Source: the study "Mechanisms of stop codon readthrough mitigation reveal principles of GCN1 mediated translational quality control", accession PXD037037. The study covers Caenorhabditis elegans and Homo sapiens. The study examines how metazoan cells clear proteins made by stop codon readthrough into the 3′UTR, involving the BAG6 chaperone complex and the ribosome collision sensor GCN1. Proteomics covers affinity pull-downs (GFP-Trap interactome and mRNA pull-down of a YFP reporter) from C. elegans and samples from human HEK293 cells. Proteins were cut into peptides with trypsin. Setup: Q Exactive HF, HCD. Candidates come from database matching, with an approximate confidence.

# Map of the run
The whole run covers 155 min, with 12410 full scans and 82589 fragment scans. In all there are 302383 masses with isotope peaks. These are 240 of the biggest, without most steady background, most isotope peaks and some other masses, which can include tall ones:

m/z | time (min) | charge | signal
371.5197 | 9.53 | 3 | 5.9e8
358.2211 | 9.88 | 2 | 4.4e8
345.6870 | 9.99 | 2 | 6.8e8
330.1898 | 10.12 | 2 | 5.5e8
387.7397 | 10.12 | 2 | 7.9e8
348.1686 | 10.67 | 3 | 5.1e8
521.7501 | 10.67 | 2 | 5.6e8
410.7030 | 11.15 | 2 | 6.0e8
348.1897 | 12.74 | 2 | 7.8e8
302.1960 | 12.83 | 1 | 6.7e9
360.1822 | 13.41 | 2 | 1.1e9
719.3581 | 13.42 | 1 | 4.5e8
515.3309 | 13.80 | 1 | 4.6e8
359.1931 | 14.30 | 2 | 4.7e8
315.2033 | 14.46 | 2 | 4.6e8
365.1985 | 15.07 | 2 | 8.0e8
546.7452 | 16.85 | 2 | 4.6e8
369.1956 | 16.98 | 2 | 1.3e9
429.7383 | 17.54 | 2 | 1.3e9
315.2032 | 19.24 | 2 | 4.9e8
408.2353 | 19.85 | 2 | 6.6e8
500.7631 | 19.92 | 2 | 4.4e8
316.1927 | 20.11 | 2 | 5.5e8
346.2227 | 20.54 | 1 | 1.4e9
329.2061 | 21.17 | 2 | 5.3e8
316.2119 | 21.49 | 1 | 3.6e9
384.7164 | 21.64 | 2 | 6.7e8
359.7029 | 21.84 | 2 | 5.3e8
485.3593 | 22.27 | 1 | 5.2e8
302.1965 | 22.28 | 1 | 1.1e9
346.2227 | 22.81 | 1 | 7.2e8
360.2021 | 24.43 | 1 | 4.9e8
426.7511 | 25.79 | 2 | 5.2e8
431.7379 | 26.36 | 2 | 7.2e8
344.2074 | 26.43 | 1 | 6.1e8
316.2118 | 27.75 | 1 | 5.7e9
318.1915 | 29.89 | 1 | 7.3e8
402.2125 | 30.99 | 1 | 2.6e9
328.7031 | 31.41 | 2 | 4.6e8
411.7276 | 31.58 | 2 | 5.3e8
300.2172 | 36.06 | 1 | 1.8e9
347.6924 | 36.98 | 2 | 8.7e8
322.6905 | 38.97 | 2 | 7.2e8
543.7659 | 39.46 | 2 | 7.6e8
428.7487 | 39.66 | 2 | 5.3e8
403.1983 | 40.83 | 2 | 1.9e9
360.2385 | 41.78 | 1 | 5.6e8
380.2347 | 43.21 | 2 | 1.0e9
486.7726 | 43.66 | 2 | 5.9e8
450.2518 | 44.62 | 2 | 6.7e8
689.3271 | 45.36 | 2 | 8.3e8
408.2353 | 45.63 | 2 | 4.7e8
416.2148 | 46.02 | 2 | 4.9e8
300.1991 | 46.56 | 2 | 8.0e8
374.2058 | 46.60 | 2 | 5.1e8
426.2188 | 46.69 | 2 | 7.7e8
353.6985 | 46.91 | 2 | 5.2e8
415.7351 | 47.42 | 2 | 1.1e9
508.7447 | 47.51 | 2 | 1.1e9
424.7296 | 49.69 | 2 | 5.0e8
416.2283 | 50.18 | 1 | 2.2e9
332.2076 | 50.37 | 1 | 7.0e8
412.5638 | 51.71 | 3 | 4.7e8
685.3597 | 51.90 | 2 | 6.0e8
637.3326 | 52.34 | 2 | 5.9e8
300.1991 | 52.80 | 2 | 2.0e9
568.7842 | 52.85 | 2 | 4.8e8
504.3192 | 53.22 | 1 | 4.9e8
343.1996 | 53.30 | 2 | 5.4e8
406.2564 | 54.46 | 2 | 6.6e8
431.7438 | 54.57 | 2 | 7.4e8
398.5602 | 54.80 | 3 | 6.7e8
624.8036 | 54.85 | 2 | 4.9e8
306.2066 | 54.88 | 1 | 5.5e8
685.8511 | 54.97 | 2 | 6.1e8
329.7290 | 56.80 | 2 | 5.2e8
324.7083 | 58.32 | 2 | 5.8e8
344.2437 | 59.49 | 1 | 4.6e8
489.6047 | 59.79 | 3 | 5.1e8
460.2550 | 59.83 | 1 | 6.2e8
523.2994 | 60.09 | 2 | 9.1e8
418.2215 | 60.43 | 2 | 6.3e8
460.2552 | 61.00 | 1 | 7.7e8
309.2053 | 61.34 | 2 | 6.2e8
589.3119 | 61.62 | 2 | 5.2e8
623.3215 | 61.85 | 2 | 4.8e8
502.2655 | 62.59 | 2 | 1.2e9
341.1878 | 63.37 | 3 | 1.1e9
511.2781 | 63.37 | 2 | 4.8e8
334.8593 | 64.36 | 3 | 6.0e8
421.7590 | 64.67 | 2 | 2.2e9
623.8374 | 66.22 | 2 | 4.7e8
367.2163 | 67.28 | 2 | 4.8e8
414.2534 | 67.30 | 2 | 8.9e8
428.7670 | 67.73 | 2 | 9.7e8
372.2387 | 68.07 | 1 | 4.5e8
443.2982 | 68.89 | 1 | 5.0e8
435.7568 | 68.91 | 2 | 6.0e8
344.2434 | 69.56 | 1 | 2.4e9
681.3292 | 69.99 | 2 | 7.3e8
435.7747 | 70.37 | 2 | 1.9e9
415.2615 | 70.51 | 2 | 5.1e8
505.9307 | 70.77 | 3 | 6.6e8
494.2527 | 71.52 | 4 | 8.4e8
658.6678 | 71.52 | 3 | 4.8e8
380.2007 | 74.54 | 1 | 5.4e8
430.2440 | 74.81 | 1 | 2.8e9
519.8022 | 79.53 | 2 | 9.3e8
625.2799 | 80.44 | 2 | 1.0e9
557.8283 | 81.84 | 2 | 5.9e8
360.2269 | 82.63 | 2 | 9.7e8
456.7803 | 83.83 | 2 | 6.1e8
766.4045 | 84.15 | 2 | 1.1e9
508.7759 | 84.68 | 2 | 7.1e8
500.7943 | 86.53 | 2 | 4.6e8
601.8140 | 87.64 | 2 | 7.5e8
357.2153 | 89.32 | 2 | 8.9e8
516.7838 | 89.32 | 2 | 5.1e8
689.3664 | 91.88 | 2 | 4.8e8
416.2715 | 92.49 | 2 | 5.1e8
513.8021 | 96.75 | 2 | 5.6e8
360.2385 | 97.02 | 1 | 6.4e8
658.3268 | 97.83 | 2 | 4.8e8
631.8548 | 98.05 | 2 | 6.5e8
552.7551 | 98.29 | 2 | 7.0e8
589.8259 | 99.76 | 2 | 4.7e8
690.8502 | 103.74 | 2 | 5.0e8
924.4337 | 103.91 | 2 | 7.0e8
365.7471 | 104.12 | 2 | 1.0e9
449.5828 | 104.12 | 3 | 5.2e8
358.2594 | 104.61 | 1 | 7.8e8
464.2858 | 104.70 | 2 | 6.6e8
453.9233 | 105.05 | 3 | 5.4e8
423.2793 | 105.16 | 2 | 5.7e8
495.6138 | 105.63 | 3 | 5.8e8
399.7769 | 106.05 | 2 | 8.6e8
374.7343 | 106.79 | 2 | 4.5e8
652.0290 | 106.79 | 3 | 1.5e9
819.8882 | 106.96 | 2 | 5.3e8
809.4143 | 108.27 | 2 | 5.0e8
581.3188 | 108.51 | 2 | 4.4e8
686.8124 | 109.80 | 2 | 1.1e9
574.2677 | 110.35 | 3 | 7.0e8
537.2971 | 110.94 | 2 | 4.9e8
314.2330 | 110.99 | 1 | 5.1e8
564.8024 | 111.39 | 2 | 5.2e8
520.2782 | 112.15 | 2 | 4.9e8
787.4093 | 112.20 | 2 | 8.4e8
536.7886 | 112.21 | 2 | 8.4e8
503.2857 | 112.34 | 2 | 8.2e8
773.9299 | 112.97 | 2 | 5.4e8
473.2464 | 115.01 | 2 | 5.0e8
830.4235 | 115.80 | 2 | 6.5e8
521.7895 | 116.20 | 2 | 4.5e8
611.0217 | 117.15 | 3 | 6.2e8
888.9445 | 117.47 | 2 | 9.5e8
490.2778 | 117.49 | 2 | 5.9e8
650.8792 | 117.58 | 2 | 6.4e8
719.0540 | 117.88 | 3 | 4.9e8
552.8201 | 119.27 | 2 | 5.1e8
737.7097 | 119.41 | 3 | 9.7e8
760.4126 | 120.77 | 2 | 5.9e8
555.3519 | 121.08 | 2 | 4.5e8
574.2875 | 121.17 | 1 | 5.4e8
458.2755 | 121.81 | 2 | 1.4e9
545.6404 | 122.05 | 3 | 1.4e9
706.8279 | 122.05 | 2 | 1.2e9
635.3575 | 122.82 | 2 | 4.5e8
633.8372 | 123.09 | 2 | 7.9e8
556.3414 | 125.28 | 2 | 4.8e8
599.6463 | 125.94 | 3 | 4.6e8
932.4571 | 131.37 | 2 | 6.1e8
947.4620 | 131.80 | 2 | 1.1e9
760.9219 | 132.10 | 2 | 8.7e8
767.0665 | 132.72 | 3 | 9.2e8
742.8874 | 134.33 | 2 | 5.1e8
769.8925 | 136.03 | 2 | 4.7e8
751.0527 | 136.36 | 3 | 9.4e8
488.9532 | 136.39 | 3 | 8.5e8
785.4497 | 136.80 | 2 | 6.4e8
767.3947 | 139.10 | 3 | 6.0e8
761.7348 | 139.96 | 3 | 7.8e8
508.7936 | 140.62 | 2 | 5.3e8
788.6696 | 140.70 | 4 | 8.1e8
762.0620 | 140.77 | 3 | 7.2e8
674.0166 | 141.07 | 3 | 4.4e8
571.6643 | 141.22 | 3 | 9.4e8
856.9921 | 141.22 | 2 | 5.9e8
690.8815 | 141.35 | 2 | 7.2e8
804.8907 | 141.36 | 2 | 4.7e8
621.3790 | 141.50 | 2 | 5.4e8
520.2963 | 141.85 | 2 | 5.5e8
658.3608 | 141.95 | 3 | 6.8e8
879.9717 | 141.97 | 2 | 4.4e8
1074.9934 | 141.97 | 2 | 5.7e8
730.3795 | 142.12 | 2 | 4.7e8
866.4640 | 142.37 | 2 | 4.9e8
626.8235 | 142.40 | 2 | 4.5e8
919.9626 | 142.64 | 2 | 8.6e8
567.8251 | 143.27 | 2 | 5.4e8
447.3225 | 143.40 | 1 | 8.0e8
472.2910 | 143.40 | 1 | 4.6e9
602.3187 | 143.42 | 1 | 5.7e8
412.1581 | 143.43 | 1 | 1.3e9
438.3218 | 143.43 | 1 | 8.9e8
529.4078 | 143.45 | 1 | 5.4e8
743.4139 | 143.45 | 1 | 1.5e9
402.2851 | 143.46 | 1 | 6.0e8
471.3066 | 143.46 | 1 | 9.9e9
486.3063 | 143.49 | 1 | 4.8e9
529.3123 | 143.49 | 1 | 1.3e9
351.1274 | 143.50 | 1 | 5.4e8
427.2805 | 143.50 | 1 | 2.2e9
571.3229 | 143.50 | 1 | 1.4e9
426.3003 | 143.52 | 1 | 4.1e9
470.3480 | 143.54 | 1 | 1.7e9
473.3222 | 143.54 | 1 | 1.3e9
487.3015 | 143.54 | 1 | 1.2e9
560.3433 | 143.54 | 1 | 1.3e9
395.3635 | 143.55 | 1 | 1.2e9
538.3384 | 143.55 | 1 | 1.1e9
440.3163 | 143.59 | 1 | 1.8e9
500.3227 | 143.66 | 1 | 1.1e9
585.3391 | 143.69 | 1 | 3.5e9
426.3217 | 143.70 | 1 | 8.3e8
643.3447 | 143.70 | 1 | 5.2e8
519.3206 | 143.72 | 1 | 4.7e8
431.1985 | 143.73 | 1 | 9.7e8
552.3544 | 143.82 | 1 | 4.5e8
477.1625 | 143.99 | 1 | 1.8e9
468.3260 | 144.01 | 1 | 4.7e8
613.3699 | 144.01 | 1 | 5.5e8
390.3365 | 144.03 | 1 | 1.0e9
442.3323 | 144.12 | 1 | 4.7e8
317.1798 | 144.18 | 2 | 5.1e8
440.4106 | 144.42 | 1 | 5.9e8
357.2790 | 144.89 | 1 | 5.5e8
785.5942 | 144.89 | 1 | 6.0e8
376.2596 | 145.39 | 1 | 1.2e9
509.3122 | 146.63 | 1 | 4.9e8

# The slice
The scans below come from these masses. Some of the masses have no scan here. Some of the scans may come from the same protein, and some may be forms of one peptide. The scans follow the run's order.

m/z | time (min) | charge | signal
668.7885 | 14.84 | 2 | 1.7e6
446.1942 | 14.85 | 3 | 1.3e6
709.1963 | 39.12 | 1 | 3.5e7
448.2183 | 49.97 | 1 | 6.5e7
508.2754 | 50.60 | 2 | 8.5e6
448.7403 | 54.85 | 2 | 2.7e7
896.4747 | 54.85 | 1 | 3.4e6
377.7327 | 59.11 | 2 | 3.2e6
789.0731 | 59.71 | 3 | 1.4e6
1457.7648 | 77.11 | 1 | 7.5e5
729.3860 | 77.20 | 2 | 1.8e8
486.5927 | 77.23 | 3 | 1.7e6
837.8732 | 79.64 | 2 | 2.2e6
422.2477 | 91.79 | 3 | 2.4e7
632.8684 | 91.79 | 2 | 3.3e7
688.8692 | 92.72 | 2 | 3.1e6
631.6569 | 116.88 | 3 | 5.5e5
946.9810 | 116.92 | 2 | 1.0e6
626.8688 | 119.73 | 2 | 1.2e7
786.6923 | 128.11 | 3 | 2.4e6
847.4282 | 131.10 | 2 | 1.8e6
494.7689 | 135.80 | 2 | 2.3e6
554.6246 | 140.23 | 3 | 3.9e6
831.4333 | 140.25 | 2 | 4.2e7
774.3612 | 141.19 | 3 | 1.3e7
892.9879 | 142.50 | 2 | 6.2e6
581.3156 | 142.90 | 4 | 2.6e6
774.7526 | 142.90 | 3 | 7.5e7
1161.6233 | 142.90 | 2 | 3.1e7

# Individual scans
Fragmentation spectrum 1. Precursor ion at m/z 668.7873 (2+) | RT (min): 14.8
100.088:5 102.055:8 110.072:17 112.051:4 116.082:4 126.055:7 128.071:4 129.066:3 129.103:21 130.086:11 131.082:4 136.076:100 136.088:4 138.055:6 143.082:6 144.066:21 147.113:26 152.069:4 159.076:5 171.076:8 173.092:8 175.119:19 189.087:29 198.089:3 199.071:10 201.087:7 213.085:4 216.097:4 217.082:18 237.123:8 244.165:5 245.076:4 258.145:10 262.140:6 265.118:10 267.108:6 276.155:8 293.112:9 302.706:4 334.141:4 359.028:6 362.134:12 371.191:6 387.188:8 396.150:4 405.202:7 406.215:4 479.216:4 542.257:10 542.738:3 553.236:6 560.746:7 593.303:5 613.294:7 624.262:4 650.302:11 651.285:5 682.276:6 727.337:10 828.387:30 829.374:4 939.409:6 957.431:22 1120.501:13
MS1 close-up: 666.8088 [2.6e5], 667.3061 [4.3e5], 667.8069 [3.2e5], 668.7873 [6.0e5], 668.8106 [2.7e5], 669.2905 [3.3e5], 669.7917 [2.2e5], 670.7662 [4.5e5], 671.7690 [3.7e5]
Peaks accounted for:
147.11 → y1
276.16 → y2
405.20 → y3
542.26 → y4
613.29 → y5
727.34 → y6
828.39 → y7
957.43 → y8
479.22 → y8^2+
1120.50 → y9
560.75 → y9^2+
217.08 → b2
129.10 → y1-18
130.09 → y1-17
258.15 → y2-18
387.19 → y3-18
939.41 → y8-18
199.07 → b2-18
362.13 → b3-18
189.09 → a2
198.09 → TN-18 internal
216.10 → TN internal
237.12 → TY-28 internal
265.12 → TY internal
267.11 → HE internal
293.11 → YE internal
396.15 → HEE internal
102.06 → Imm-E
110.07 → Imm-H
136.08 → Imm-Y
Candidate: DTYETNAHEEK, near certain
Source protein: RRM domain-containing protein (rbm-28, O62325)

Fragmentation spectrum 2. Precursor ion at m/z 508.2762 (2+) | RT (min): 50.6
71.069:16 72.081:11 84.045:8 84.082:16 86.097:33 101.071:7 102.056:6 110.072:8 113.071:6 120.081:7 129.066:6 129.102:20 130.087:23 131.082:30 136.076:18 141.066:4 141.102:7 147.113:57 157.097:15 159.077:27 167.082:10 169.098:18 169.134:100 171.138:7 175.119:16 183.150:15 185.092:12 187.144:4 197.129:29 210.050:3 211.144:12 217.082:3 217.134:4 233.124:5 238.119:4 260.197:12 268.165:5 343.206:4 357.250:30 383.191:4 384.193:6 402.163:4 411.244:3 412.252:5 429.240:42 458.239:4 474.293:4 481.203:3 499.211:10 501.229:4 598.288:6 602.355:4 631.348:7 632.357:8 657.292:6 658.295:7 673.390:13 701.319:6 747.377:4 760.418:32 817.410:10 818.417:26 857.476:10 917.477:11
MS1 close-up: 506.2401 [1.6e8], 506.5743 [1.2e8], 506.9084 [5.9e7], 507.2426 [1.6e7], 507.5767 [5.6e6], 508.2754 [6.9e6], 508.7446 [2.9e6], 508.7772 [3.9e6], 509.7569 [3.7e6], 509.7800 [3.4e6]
Peaks accounted for:
147.11 → y1
260.20 → y2
474.29 → y4
602.36 → y5
673.39 → y6
760.42 → y7
857.48 → y8
429.24 → y8^2+
159.08 → b2
657.29 → b7
129.10 → y1-18
130.09 → y1-17
141.07 → b2-18
238.12 → b3-18
131.08 → a2
402.16 → SAQD internal
598.29 → PSAQDV internal
72.08 → Imm-V
84.05 → Imm-Q-17
84.08 → Imm-K-17
86.10 → Imm-L/I
101.07 → Imm-Q
Candidate: ASPSAQDVLK, near certain
Source protein: Large ribosomal subunit protein P2 (rplp-2.1, O01504)

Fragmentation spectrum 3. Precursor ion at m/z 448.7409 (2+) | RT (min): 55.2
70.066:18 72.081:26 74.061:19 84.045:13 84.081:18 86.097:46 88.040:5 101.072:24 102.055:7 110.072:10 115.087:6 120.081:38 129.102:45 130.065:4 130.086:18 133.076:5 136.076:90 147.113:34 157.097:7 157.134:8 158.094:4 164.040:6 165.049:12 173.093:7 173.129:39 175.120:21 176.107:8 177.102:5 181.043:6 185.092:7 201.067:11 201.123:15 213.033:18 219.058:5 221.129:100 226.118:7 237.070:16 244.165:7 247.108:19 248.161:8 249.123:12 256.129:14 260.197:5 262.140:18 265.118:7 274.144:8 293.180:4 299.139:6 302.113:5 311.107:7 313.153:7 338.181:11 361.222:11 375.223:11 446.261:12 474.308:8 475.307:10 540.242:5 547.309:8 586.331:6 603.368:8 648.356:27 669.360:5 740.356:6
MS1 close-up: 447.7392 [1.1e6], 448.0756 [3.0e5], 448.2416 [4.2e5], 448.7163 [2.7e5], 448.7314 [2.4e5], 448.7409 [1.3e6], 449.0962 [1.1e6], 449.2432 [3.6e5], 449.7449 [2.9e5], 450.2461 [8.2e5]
Peaks accounted for:
147.11 → y1
262.14 → y2
375.22 → y3
446.26 → y4
547.31 → y5
648.36 → y6
249.12 → b2
129.10 → y1-18
130.09 → y1-17
74.06 → a1
221.13 → a2
84.08 → Imm-K-17
86.10 → Imm-L/I
88.04 → Imm-D
120.08 → Imm-F
Candidate: TFTTALDK, near certain
Source protein: Aldehyde dehydrogenase (alh-4, A0A486WWU7)

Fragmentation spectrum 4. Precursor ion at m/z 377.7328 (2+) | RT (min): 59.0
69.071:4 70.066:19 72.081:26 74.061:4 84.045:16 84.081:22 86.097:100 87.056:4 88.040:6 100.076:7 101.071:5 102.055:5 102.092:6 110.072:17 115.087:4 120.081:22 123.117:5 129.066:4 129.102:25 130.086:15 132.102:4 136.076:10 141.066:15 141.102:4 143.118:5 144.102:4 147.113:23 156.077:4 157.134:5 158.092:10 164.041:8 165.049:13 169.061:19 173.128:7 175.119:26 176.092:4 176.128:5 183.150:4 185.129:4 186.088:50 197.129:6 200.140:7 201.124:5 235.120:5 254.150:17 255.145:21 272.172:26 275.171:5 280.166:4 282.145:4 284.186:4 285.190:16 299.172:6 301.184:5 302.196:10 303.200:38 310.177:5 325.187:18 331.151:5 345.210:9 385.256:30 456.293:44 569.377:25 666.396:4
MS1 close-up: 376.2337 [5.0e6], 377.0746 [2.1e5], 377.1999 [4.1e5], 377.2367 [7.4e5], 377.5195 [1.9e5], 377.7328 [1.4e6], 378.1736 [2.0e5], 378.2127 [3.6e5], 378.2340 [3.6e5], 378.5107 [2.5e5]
Peaks accounted for:
175.12 → y1
272.17 → y2
385.26 → y3
456.29 → y4
569.38 → y5
285.19 → y5^2+
186.09 → b2
299.17 → b3
255.15 → y2-17
666.40 → y6-17
169.06 → b2-17
282.15 → b3-17
158.09 → a2
157.13 → LA-28 internal
185.13 → LA internal
70.07 → Imm-P
86.10 → Imm-L/I
87.06 → Imm-N
Candidate: ANLAIPR, near certain
Source protein: RRM domain-containing protein (rbm-28, O62325)

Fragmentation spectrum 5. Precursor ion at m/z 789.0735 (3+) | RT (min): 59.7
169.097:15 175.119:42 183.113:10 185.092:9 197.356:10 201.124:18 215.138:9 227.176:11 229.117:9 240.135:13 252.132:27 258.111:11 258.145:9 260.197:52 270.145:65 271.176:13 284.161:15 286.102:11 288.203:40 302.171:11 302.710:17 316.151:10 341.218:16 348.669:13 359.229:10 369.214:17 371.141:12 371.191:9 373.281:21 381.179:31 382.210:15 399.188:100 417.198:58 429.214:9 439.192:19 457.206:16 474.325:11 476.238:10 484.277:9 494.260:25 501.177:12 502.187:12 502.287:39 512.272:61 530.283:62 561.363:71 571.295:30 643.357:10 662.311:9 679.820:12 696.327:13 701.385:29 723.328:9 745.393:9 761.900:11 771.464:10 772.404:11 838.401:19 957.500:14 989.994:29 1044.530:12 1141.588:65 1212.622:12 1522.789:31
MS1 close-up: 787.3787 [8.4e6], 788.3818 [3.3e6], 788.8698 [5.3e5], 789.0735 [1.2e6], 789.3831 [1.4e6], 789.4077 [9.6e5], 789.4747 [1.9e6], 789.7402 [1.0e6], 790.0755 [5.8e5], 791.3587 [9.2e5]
Peaks accounted for:
476.24 → y4
701.39 → y6
957.50 → y10
1044.53 → y11
1141.59 → y12
571.30 → y12^2+
1212.62 → y13
1522.79 → y17
761.90 → y17^2+
989.99 → y23^2+
201.12 → b2
484.28 → b5
258.15 → y2-18
183.11 → b2-18
270.15 → b3-18
369.21 → b4-18
240.14 → APA internal
284.16 → SVP internal
371.19 → SSVP internal
382.21 → PAAAA internal
457.21 → PSGGSA internal
Candidate: LSSVPSGGSAPAAAAPSGGAAPKAEEK, very likely
Source protein: Large ribosomal subunit protein P2 (rplp-2.1, O01504)

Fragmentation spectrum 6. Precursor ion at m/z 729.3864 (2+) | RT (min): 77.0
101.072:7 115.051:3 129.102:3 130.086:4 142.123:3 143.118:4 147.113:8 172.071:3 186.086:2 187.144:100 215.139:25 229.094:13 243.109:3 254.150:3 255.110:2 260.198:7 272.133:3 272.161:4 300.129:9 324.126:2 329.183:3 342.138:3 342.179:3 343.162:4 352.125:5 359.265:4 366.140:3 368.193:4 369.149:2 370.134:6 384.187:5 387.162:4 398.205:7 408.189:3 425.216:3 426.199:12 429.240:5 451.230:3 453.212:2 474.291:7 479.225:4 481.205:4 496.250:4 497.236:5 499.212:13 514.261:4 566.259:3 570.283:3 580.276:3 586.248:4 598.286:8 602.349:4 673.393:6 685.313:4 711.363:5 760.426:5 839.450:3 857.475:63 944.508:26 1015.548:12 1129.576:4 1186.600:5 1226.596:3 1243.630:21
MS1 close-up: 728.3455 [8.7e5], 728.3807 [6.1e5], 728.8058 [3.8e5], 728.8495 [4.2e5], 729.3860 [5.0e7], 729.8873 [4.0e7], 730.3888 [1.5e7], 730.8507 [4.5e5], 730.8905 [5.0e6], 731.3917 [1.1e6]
Relative to scan 2, this peptide measures about 442.22 Da heavier. The peaks in common include that scan's y1, y2, y4, y5, y6, y7, y8 and y8^2+.
Peaks accounted for:
147.11 → y1
260.20 → y2
359.27 → y3
474.29 → y4
602.35 → y5
673.39 → y6
760.43 → y7
857.48 → y8
429.24 → y8^2+
944.51 → y9
1015.55 → y10
1129.58 → y11
1186.60 → y12
1243.63 → y13
215.14 → b2
272.16 → b3
329.18 → b4
514.26 → b6
129.10 → y1-18
130.09 → y1-17
1226.60 → y13-17
254.15 → b3-18
425.22 → b5-18
426.20 → b5-17
496.25 → b6-18
497.24 → b6-17
187.14 → a2
115.05 → GG internal
172.07 → GN internal
186.09 → NA internal
229.09 → GGN internal
243.11 → GNA internal
300.13 → GGNA internal
342.18 → LGGN internal
343.16 → QDV internal
384.19 → PSAQ internal
499.21 → PSAQD internal
598.29 → PSAQDV internal
101.07 → Imm-Q
Candidate: TLGGNASPSAQDVLK, near certain
Source protein: Large ribosomal subunit protein P2 (rplp-2.1, O01504)

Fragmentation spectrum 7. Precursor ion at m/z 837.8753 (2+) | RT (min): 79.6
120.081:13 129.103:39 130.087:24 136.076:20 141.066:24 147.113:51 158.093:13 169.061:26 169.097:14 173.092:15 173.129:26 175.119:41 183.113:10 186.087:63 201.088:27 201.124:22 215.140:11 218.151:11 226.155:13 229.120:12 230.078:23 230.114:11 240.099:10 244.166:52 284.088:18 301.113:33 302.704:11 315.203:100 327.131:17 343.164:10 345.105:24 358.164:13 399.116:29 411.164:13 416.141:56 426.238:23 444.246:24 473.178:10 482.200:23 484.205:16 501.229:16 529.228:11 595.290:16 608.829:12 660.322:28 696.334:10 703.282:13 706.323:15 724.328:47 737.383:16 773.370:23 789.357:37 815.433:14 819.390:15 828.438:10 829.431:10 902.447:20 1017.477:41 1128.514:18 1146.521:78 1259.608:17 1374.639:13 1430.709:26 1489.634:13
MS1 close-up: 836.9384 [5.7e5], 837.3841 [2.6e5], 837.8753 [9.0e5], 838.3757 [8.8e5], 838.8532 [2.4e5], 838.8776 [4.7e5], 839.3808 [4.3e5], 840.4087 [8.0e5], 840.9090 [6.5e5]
Peaks accounted for:
147.11 → y1
218.15 → y2
315.20 → y3
444.25 → y4
660.32 → y6
789.36 → y7
902.45 → y8
1017.48 → y9
1146.52 → y10
1259.61 → y11
1374.64 → y12
1489.63 → y13
186.09 → b2
301.11 → b3
416.14 → b4
529.23 → b5
129.10 → y1-18
130.09 → y1-17
201.12 → y2-17
426.24 → y4-18
1128.51 → y10-18
169.06 → b2-17
284.09 → b3-17
399.12 → b4-17
158.09 → a2
501.23 → a5
169.10 → PA internal
229.12 → DI internal
230.08 → ND internal
345.11 → NDD internal
358.16 → DIE internal
Candidate: ANDDIEDLETDEPAK, near certain
Source protein: WDHD1/CFT4 second beta-propeller domain-containing protein (ctf-4, Q19520)

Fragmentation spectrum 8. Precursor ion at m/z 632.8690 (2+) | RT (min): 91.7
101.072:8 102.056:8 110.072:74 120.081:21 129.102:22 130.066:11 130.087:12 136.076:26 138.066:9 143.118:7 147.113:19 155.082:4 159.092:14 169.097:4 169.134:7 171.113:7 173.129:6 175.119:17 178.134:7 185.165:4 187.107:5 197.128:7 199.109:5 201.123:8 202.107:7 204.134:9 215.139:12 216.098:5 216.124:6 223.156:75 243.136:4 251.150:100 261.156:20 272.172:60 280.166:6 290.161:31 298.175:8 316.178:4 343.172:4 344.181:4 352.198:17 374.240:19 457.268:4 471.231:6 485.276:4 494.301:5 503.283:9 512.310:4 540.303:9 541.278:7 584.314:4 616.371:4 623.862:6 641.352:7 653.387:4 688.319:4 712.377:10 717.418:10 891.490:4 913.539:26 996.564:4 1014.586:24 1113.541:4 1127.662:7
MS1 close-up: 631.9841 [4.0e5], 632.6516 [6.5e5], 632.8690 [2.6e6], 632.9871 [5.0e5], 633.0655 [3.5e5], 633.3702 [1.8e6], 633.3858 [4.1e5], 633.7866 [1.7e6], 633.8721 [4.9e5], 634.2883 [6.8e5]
Peaks accounted for:
147.11 → y1
204.13 → y2
261.16 → y3
374.24 → y4
503.28 → y5
616.37 → y6
717.42 → y7
913.54 → y9
457.27 → y9^2+
1014.59 → y10
1127.66 → y11
251.15 → b2
352.20 → b3
891.49 → b8
129.10 → y1-18
130.09 → y1-17
187.11 → y2-17
485.28 → y5-18
996.56 → y10-18
316.18 → b6-18^2+
223.16 → a2
623.86 → p-18^2+
143.12 → LG-28 internal
169.13 → PV-28 internal
171.11 → LG internal
173.13 → VT-28 internal
197.13 → PV internal
199.11 → TP internal
201.12 → VT internal
215.14 → LT internal
243.14 → LE internal
280.17 → TPV-18 internal
298.18 → TPV internal
344.18 → TLE internal
540.30 → PVTLE internal
653.39 → PVTLEL internal
102.06 → Imm-E
110.07 → Imm-H
Candidate: HLTPVTLELGGK, near certain
Source protein: Aldehyde dehydrogenase (alh-4, A0A486WWU7) (or a close relative)

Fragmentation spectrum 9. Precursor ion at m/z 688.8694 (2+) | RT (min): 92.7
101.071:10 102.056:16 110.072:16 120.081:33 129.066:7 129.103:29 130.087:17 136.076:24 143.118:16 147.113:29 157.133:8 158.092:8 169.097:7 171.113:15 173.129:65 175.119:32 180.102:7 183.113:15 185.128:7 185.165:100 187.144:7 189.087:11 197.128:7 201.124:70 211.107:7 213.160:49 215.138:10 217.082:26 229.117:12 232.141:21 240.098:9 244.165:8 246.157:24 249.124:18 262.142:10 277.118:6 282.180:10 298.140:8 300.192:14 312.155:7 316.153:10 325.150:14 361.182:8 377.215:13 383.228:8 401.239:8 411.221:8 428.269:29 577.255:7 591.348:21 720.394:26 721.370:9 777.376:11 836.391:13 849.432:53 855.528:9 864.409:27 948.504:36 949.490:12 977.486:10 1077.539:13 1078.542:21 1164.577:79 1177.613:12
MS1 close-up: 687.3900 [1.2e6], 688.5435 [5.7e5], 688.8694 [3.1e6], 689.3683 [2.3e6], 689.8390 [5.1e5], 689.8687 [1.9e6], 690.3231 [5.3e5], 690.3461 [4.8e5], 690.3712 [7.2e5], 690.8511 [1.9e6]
Peaks accounted for:
175.12 → y1
377.22 → y3
591.35 → y5
720.39 → y6
849.43 → y7
948.50 → y8
1077.54 → y9
1164.58 → y10
213.16 → b2
300.19 → b3
158.09 → y1-17
282.18 → b3-18
411.22 → b4-18
185.17 → a2
298.14 → SEV-18 internal
316.15 → SEV internal
102.06 → Imm-E
Candidate: VLSEVEETITTR, near certain
Source protein: U6 snRNA-associated Sm-like protein LSm3 (lsm-3, Q9U1W8)

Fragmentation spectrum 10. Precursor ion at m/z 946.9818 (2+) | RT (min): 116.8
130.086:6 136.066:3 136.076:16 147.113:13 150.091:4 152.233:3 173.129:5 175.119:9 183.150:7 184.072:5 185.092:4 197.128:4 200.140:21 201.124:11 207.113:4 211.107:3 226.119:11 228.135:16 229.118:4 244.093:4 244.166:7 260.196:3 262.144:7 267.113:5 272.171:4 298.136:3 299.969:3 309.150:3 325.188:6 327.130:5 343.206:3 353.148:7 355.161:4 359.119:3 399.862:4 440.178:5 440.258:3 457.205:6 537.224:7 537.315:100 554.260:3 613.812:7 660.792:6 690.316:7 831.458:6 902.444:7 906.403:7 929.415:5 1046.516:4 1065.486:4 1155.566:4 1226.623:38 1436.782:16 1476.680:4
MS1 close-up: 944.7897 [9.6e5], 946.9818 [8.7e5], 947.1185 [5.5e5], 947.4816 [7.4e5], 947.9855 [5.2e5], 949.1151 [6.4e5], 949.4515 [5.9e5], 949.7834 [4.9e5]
Peaks accounted for:
175.12 → y1
272.17 → y2
343.21 → y3
440.26 → y4
537.32 → y5
902.44 → y8
1226.62 → y11
613.81 → y11^2+
1436.78 → y13
228.14 → b2
457.21 → b4
554.26 → b5
211.11 → b2-17
440.18 → b4-17
537.22 → b5-17
200.14 → a2
226.12 → PQ internal
325.19 → PQV internal
327.13 → NDP internal
690.32 → PQVYSD internal
136.08 → Imm-Y
Candidate: NLNDPLPQVYSDPPAPR, near certain
Source protein: WDHD1/CFT4 second beta-propeller domain-containing protein (ctf-4, Q19520)

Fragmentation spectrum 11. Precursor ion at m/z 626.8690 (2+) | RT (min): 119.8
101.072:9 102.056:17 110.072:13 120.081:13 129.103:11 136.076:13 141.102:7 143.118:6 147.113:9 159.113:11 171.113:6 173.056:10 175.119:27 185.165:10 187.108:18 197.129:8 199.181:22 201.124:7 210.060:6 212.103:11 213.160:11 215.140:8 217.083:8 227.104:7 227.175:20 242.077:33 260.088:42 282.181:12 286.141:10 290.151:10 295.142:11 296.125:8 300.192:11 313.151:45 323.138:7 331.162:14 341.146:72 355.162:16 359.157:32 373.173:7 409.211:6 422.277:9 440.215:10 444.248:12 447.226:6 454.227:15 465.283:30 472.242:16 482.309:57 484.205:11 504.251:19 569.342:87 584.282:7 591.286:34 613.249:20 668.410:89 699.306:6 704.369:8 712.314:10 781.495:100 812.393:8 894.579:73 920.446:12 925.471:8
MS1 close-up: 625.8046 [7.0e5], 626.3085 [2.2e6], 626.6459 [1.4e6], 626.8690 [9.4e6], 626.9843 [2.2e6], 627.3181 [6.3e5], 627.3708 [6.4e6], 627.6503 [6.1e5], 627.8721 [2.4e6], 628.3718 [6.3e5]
Peaks accounted for:
175.12 → y1
482.31 → y4
569.34 → y5
668.41 → y6
781.50 → y7
894.58 → y8
173.06 → b2
260.09 → b3
359.16 → b4
472.24 → b5
465.28 → y4-17
242.08 → b3-18
341.15 → b4-18
454.23 → b5-18
331.16 → a4
444.25 → a5
159.11 → SV-28 internal
185.17 → VI-28 internal
187.11 → SV internal
199.18 → IL-28 internal
213.16 → VI internal
227.18 → IL internal
282.18 → SVI-18 internal
300.19 → SVI internal
Candidate: GDSVILVSPPIR, near certain
Source protein: U6 snRNA-associated Sm-like protein LSm3 (lsm-3, Q9U1W8)

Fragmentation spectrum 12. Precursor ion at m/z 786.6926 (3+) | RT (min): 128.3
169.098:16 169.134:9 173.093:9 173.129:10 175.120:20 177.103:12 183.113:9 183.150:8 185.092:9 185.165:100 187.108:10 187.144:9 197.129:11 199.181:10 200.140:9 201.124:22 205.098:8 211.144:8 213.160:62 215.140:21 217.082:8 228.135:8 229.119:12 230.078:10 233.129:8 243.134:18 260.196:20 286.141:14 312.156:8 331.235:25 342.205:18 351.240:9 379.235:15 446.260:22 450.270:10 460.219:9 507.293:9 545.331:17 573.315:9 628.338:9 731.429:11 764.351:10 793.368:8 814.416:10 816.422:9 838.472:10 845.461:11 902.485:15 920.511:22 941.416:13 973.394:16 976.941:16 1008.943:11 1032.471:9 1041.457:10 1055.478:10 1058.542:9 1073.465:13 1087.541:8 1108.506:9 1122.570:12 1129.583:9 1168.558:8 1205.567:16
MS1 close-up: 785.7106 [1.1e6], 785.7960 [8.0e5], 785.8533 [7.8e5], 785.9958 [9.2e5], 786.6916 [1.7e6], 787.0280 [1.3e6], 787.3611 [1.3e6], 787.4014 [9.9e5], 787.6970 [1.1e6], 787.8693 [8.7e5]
Peaks accounted for:
260.20 → y2
331.24 → y3
446.26 → y4
545.33 → y5
731.43 → y7
845.46 → y8
1008.94 → y19^2+
1073.47 → y20^2+
213.16 → b2
342.21 → b3
976.94 → y19-64^2+
1041.46 → y20-64^2+
185.17 → a2
228.14 → GGL internal
286.14 → VDA internal
Candidate: VLEAGGLDC(cam)DM(ox)ENANSVVDALK with a sodium ion in place of a proton (+21.982 Da) (unlocalised), toss-up
Source protein: Large ribosomal subunit protein P2 (rplp-2.1, O01504), if the peptide is right

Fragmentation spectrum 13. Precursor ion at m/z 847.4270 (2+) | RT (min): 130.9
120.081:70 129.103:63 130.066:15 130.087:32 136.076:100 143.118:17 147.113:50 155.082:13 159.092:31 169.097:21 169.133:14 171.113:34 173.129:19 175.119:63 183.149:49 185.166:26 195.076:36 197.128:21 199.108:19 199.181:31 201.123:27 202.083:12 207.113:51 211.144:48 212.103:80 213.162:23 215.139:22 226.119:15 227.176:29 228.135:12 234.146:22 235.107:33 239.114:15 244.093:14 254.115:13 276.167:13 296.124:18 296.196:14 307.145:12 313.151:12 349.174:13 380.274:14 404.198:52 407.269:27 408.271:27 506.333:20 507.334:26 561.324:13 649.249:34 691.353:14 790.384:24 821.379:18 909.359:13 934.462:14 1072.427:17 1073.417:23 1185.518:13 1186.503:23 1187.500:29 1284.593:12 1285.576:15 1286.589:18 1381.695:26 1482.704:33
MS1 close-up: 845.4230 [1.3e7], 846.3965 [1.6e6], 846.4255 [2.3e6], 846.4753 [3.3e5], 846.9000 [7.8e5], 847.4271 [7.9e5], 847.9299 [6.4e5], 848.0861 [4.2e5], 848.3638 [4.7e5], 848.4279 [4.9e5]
Peaks accounted for:
147.11 → y1
234.15 → y2
349.17 → y3
561.32 → y5
1381.70 → y12
691.35 → y12^2+
212.10 → b2
313.15 → b3
129.10 → y1-18
130.09 → y1-17
195.08 → b2-17
296.12 → b3-17
226.12 → PGA internal
136.08 → Imm-Y
159.09 → Imm-W
Candidate: NPTPGAYTW(diox)ILVDSK, long shot
Source protein: Candidate secreted effector protein (y62h9a.3, Q9XWT5), if the peptide is right

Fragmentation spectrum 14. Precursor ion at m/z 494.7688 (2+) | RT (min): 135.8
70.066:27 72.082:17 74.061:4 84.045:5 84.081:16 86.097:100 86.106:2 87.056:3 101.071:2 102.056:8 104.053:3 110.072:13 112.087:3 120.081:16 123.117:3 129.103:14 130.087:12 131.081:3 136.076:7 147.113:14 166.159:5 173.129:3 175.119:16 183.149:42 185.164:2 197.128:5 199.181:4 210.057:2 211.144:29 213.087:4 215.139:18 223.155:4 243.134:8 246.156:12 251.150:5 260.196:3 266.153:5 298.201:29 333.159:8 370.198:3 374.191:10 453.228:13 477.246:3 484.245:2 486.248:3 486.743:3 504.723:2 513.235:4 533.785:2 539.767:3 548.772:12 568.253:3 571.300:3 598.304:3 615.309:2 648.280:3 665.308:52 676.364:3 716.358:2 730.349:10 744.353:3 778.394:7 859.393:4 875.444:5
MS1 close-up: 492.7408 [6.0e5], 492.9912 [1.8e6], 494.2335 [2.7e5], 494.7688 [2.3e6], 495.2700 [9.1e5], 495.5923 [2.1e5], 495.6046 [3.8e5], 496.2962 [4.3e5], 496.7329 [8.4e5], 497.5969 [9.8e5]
Peaks accounted for:
175.12 → y1
453.23 → y3
568.25 → y4
665.31 → y5
333.16 → y5^2+
778.39 → y6
875.44 → y7
211.14 → b2
648.28 → y5-17
183.15 → a2
213.09 → PD internal
70.07 → Imm-P
86.10 → Imm-L/I
104.05 → Imm-M
112.09 → Imm-R-17
120.08 → Imm-F
Candidate: LPIPDMFR, near certain
Source protein: WW domain-containing protein (wac-1.1, A0A5S9MND1)

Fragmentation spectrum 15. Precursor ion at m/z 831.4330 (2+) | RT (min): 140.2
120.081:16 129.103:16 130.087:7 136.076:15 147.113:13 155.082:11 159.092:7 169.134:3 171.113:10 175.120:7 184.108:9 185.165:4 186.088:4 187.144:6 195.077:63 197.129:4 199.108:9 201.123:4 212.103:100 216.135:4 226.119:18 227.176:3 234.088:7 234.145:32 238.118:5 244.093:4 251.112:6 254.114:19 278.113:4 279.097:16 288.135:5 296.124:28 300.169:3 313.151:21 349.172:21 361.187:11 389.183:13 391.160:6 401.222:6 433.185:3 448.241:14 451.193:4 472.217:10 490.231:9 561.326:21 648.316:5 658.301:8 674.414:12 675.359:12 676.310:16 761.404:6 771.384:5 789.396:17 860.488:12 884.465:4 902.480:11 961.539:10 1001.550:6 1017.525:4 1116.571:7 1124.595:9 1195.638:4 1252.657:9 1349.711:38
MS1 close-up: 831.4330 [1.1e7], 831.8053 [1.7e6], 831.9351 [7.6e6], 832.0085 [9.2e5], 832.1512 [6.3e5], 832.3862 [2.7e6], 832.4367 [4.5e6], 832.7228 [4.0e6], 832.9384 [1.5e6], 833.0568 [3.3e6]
Peaks accounted for:
147.11 → y1
234.15 → y2
349.17 → y3
448.24 → y4
561.33 → y5
674.41 → y6
860.49 → y7
961.54 → y8
1124.60 → y9
1195.64 → y10
1252.66 → y11
1349.71 → y12
675.36 → y12^2+
212.10 → b2
313.15 → b3
129.10 → y1-18
130.09 → y1-17
216.14 → y2-18
195.08 → b2-17
296.12 → b3-17
184.11 → a2
155.08 → PG internal
171.11 → PT-28 internal
199.11 → PT internal
226.12 → PGA internal
227.18 → IL internal
288.14 → TW internal
300.17 → WI internal
389.18 → PGAY internal
401.22 → TWI internal
490.23 → PGAYT internal
676.31 → PGAYTW internal
136.08 → Imm-Y
159.09 → Imm-W
Candidate: NPTPGAYTWILVDSK, near certain
Source protein: Candidate secreted effector protein (y62h9a.3, Q9XWT5)

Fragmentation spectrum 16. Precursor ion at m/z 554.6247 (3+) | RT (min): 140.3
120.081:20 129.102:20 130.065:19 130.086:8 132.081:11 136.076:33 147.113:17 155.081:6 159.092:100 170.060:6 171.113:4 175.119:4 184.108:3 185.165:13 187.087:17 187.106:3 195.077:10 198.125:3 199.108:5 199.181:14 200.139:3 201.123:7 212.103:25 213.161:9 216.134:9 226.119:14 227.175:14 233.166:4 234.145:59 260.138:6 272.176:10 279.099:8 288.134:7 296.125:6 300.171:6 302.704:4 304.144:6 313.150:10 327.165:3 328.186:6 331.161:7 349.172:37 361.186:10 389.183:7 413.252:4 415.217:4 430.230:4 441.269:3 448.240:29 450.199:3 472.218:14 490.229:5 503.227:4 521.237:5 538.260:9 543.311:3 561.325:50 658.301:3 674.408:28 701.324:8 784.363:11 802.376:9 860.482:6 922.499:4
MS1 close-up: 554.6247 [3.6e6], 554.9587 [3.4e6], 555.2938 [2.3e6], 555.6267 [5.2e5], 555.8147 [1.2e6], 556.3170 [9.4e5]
The same neutral mass as scan 15, at another charge and at about the same time. The peaks in common include scan 15's b3, y1, y2, y3, y4, y5, y6 and y7.
Peaks accounted for:
147.11 → y1
234.15 → y2
349.17 → y3
448.24 → y4
561.33 → y5
674.41 → y6
860.48 → y7
212.10 → b2
313.15 → b3
538.26 → b6
701.32 → b7
802.38 → b8
129.10 → y1-18
130.09 → y1-17
216.13 → y2-18
331.16 → y3-18
430.23 → y4-18
543.31 → y5-18
195.08 → b2-17
296.13 → b3-17
450.20 → b5-17
521.24 → b6-17
784.36 → b8-18
184.11 → a2
155.08 → PG internal
171.11 → PT-28 internal
185.17 → LV-28 internal
199.11 → PT internal
199.18 → IL-28 internal
213.16 → LV internal
226.12 → PGA internal
227.18 → IL internal
260.14 → TW-28 internal
272.18 → WI-28 internal
288.13 → TW internal
300.17 → WI internal
327.17 → TPGA internal
328.19 → LVD internal
389.18 → PGAY internal
413.25 → WIL internal
415.22 → LVDS internal
441.27 → ILVD internal
490.23 → PGAYT internal
136.08 → Imm-Y
159.09 → Imm-W
Candidate: NPTPGAYTWILVDSK, near certain
Source protein: Candidate secreted effector protein (y62h9a.3, Q9XWT5)

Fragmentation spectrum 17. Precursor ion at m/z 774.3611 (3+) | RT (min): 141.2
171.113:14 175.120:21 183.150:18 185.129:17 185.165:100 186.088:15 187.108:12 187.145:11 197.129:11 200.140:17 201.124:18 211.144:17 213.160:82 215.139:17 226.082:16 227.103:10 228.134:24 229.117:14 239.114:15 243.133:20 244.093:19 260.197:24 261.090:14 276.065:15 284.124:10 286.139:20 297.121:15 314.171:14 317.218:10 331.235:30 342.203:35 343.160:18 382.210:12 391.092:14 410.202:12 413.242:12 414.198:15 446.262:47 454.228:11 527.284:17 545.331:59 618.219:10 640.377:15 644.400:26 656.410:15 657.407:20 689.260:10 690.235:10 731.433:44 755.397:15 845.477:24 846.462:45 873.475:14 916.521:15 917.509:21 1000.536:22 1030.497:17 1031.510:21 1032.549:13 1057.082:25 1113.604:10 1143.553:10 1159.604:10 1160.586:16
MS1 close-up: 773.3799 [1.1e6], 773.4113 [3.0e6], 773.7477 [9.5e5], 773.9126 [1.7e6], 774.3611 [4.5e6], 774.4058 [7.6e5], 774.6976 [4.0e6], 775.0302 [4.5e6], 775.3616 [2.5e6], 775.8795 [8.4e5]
Peaks accounted for:
260.20 → y2
331.24 → y3
446.26 → y4
545.33 → y5
644.40 → y6
731.43 → y7
846.46 → y8
917.51 → y9
1160.59 → y11
213.16 → b2
342.20 → b3
413.24 → b4
527.28 → b6
640.38 → b7
755.40 → b8
1143.55 → y11-17
185.17 → a2
171.11 → GL internal
185.13 → AL internal
186.09 → NA internal
187.11 → SV internal
201.12 → LD-28 internal
215.14 → LE-28 internal
226.08 → EN-18 internal
228.13 → GGL internal
229.12 → LD internal
243.13 → LE internal
244.09 → EN internal
261.09 → ME internal
276.07 → DC(cam) internal
286.14 → GLD internal
314.17 → LEA internal
343.16 → GGLD internal
391.09 → DC(cam)D internal
Candidate: VLEAGGLDC(cam)DMENAN(deam)SVVDALK, likely; or VLEAGGLDC(cam)DMEN(deam)ANSVVDALK, long shot
Source protein: Large ribosomal subunit protein P2 (rplp-2.1, O01504)

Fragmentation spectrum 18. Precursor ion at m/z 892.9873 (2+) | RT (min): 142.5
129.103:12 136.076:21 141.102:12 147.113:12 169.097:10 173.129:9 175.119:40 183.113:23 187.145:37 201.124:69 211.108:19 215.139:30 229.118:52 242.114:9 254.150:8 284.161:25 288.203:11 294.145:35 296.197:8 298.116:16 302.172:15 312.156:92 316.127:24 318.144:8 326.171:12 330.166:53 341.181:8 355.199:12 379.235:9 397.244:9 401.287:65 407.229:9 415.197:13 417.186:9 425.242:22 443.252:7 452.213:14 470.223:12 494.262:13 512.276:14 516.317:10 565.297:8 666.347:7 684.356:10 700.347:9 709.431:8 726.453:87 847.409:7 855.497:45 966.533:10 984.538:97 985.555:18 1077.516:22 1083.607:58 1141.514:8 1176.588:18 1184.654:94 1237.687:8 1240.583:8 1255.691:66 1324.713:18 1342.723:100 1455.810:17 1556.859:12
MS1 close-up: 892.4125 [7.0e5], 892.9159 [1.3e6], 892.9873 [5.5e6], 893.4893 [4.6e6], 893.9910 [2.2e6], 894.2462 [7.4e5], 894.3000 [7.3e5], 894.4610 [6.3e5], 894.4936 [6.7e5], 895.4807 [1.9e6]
Peaks accounted for:
175.12 → y1
288.20 → y2
401.29 → y3
516.32 → y4
726.45 → y6
855.50 → y7
984.54 → y8
1083.61 → y9
1184.65 → y10
1255.69 → y11
1342.72 → y12
1455.81 → y13
1556.86 → y14
229.12 → b2
330.17 → b3
443.25 → b4
709.43 → y6-17
966.53 → y8-18
1237.69 → y11-18
1324.71 → y12-18
211.11 → b2-18
312.16 → b3-18
425.24 → b4-18
512.28 → b5-18
684.36 → b7-18
201.12 → a2
302.17 → a3
187.15 → TL-28 internal
215.14 → TL internal
326.17 → PLD internal
Candidate: EVTLSATVEEPLDLLR, near certain
Source protein: U6 snRNA-associated Sm-like protein LSm3 (lsm-3, Q9U1W8)

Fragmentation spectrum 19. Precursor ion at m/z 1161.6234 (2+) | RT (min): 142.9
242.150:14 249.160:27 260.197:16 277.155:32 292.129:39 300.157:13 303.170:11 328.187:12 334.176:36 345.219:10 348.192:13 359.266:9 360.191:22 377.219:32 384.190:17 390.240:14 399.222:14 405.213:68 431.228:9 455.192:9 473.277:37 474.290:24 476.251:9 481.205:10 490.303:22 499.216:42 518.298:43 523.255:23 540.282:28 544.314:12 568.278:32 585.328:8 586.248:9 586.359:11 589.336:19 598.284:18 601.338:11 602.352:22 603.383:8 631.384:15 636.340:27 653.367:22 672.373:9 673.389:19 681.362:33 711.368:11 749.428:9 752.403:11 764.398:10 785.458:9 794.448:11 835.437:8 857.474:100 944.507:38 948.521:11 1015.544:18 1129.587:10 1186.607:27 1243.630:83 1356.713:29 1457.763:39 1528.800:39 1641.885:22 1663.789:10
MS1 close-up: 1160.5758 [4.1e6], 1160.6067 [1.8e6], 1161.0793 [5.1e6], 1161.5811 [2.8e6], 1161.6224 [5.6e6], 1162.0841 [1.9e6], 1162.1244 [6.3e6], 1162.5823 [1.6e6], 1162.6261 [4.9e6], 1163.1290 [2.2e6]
Compared with scan 6, this peptide measures about 864.47 Da heavier. Recurring here: that scan's y5, y6, y8, y9, y10, y11, y12 and y13.
Peaks accounted for:
260.20 → y2
359.27 → y3
474.29 → y4
602.35 → y5
673.39 → y6
857.47 → y8
944.51 → y9
1015.54 → y10
1129.59 → y11
1186.61 → y12
1243.63 → y13
1356.71 → y14
1457.76 → y15
1528.80 → y16
1641.89 → y17
277.16 → b2
334.18 → b3
405.21 → b4
568.28 → b5
681.36 → b6
794.45 → b7
585.33 → y5-17
948.52 → b9-18
249.16 → a2
377.22 → a4
540.28 → a5
653.37 → a6
242.15 → LGA internal
292.13 → GAY internal
328.19 → DVL internal
348.19 → AYL internal
384.19 → PSAQ internal
390.24 → YLL internal
499.22 → PSAQD internal
598.28 → PSAQDV internal
Candidate: YLGAYLLATLGGNASPSAQDVLK, near certain
Source protein: Large ribosomal subunit protein P2 (rplp-2.1, O01504)

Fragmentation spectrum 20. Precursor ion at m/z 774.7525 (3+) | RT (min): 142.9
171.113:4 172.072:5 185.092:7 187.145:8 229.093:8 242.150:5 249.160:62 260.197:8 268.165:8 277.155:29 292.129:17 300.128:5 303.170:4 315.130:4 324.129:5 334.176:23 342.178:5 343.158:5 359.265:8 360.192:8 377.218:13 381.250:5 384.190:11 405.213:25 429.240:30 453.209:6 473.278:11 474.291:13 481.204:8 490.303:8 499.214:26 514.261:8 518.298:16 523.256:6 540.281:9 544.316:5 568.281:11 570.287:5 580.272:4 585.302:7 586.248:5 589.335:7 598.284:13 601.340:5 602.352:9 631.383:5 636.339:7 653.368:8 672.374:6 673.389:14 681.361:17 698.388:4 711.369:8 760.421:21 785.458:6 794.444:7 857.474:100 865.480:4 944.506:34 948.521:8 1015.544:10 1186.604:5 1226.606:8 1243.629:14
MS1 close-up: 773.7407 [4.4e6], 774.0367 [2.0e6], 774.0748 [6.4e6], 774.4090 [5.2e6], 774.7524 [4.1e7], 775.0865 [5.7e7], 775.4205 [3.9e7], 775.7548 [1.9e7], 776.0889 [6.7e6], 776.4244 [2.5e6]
Same neutral mass as scan 19, at another charge and at about the same time. Recurring here: that scan's y4, y5, y6, y8, y9, y10, y12 and y13.
Peaks accounted for:
260.20 → y2
359.27 → y3
474.29 → y4
602.35 → y5
673.39 → y6
760.42 → y7
857.47 → y8
429.24 → y8^2+
944.51 → y9
1015.54 → y10
1186.60 → y12
1243.63 → y13
277.16 → b2
334.18 → b3
405.21 → b4
568.28 → b5
681.36 → b6
794.44 → b7
865.48 → b8
1226.61 → y13-17
948.52 → b9-18
249.16 → a2
377.22 → a4
540.28 → a5
653.37 → a6
171.11 → LG internal
172.07 → GN internal
185.09 → SP internal
229.09 → GGN internal
242.15 → LGA internal
292.13 → GAY internal
300.13 → GGNA internal
315.13 → AQD internal
342.18 → LGGN internal
384.19 → PSAQ internal
499.21 → PSAQD internal
598.28 → PSAQDV internal
Candidate: YLGAYLLATLGGNASPSAQDVLK, near certain
Source protein: Large ribosomal subunit protein P2 (rplp-2.1, O01504)

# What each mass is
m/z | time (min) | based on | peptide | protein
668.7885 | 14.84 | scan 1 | DTYETNAHEEK | rbm-28
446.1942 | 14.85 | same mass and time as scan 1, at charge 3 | DTYETNAHEEK | rbm-28
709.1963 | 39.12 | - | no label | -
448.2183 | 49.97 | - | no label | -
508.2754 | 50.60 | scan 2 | ASPSAQDVLK | rplp-2.1
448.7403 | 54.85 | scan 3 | TFTTALDK | alh-4
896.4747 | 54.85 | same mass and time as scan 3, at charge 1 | TFTTALDK | alh-4
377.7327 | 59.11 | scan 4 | ANLAIPR | rbm-28
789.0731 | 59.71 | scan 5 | LSSVPSGGSAPAAAAPSGGAAPKAEEK | rplp-2.1
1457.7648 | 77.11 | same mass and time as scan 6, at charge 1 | TLGGNASPSAQDVLK | rplp-2.1
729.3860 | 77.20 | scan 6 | TLGGNASPSAQDVLK | rplp-2.1
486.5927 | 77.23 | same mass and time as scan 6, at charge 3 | TLGGNASPSAQDVLK | rplp-2.1
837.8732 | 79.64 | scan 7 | ANDDIEDLETDEPAK | ctf-4
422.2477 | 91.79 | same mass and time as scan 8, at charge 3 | HLTPVTLELGGK | alh-4 (or a close relative)
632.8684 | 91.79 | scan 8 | HLTPVTLELGGK | alh-4 (or a close relative)
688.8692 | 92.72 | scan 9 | VLSEVEETITTR | lsm-3
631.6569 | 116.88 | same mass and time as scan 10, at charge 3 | NLNDPLPQVYSDPPAPR | ctf-4
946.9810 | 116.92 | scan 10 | NLNDPLPQVYSDPPAPR | ctf-4
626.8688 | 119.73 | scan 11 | GDSVILVSPPIR | lsm-3
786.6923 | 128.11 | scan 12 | VLEAGGLDC(cam)DM(ox)ENANSVVDALK with a sodium ion in place of a proton (+21.982 Da); the site is not settled (only a guess) | rplp-2.1, if the peptide is right
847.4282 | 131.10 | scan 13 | NPTPGAYTW(diox)ILVDSK (only a guess) | y62h9a.3, if the peptide is right
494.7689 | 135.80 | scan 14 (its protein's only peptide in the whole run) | LPIPDMFR | wac-1.1 (rests on one peptide)
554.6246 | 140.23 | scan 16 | NPTPGAYTWILVDSK | y62h9a.3
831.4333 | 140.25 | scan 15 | NPTPGAYTWILVDSK | y62h9a.3
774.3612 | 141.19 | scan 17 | VLEAGGLDC(cam)DMENAN(deam)SVVDALK (site uncertain) | rplp-2.1
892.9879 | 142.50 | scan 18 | EVTLSATVEEPLDLLR | lsm-3
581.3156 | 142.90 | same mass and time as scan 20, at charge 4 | YLGAYLLATLGGNASPSAQDVLK | rplp-2.1
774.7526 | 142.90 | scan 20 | YLGAYLLATLGGNASPSAQDVLK | rplp-2.1
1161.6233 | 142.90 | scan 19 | YLGAYLLATLGGNASPSAQDVLK | rplp-2.1

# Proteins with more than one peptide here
- Scans 1 and 4: 2 peptides of RRM domain-containing protein (rbm-28, O62325). These scans cover residues 176-186 and 337-343 of its 608 residues.
- Scans 2, 5, 6, 17, 19 and 20: 5 peptides of Large ribosomal subunit protein P2 (rplp-2.1, O01504). These scans cover residues 3-47 and 62-88 of its 107 residues. Scan 12 may belong here too.
- Scans 3 and 8: 2 peptides of Aldehyde dehydrogenase (alh-4, A0A486WWU7). These scans cover residues 89-96 and 202-213 of its 495 residues. 1 of the peptides could also come from a close relative.
- Scans 7 and 10: 2 peptides of WDHD1/CFT4 second beta-propeller domain-containing protein (ctf-4, Q19520). These scans cover residues 418-434 and 528-542 of its 1101 residues.
- Scans 9, 11 and 18: 3 peptides of U6 snRNA-associated Sm-like protein LSm3 (lsm-3, Q9U1W8). These scans cover residues 7-22, 53-64 and 89-100 of its 102 residues.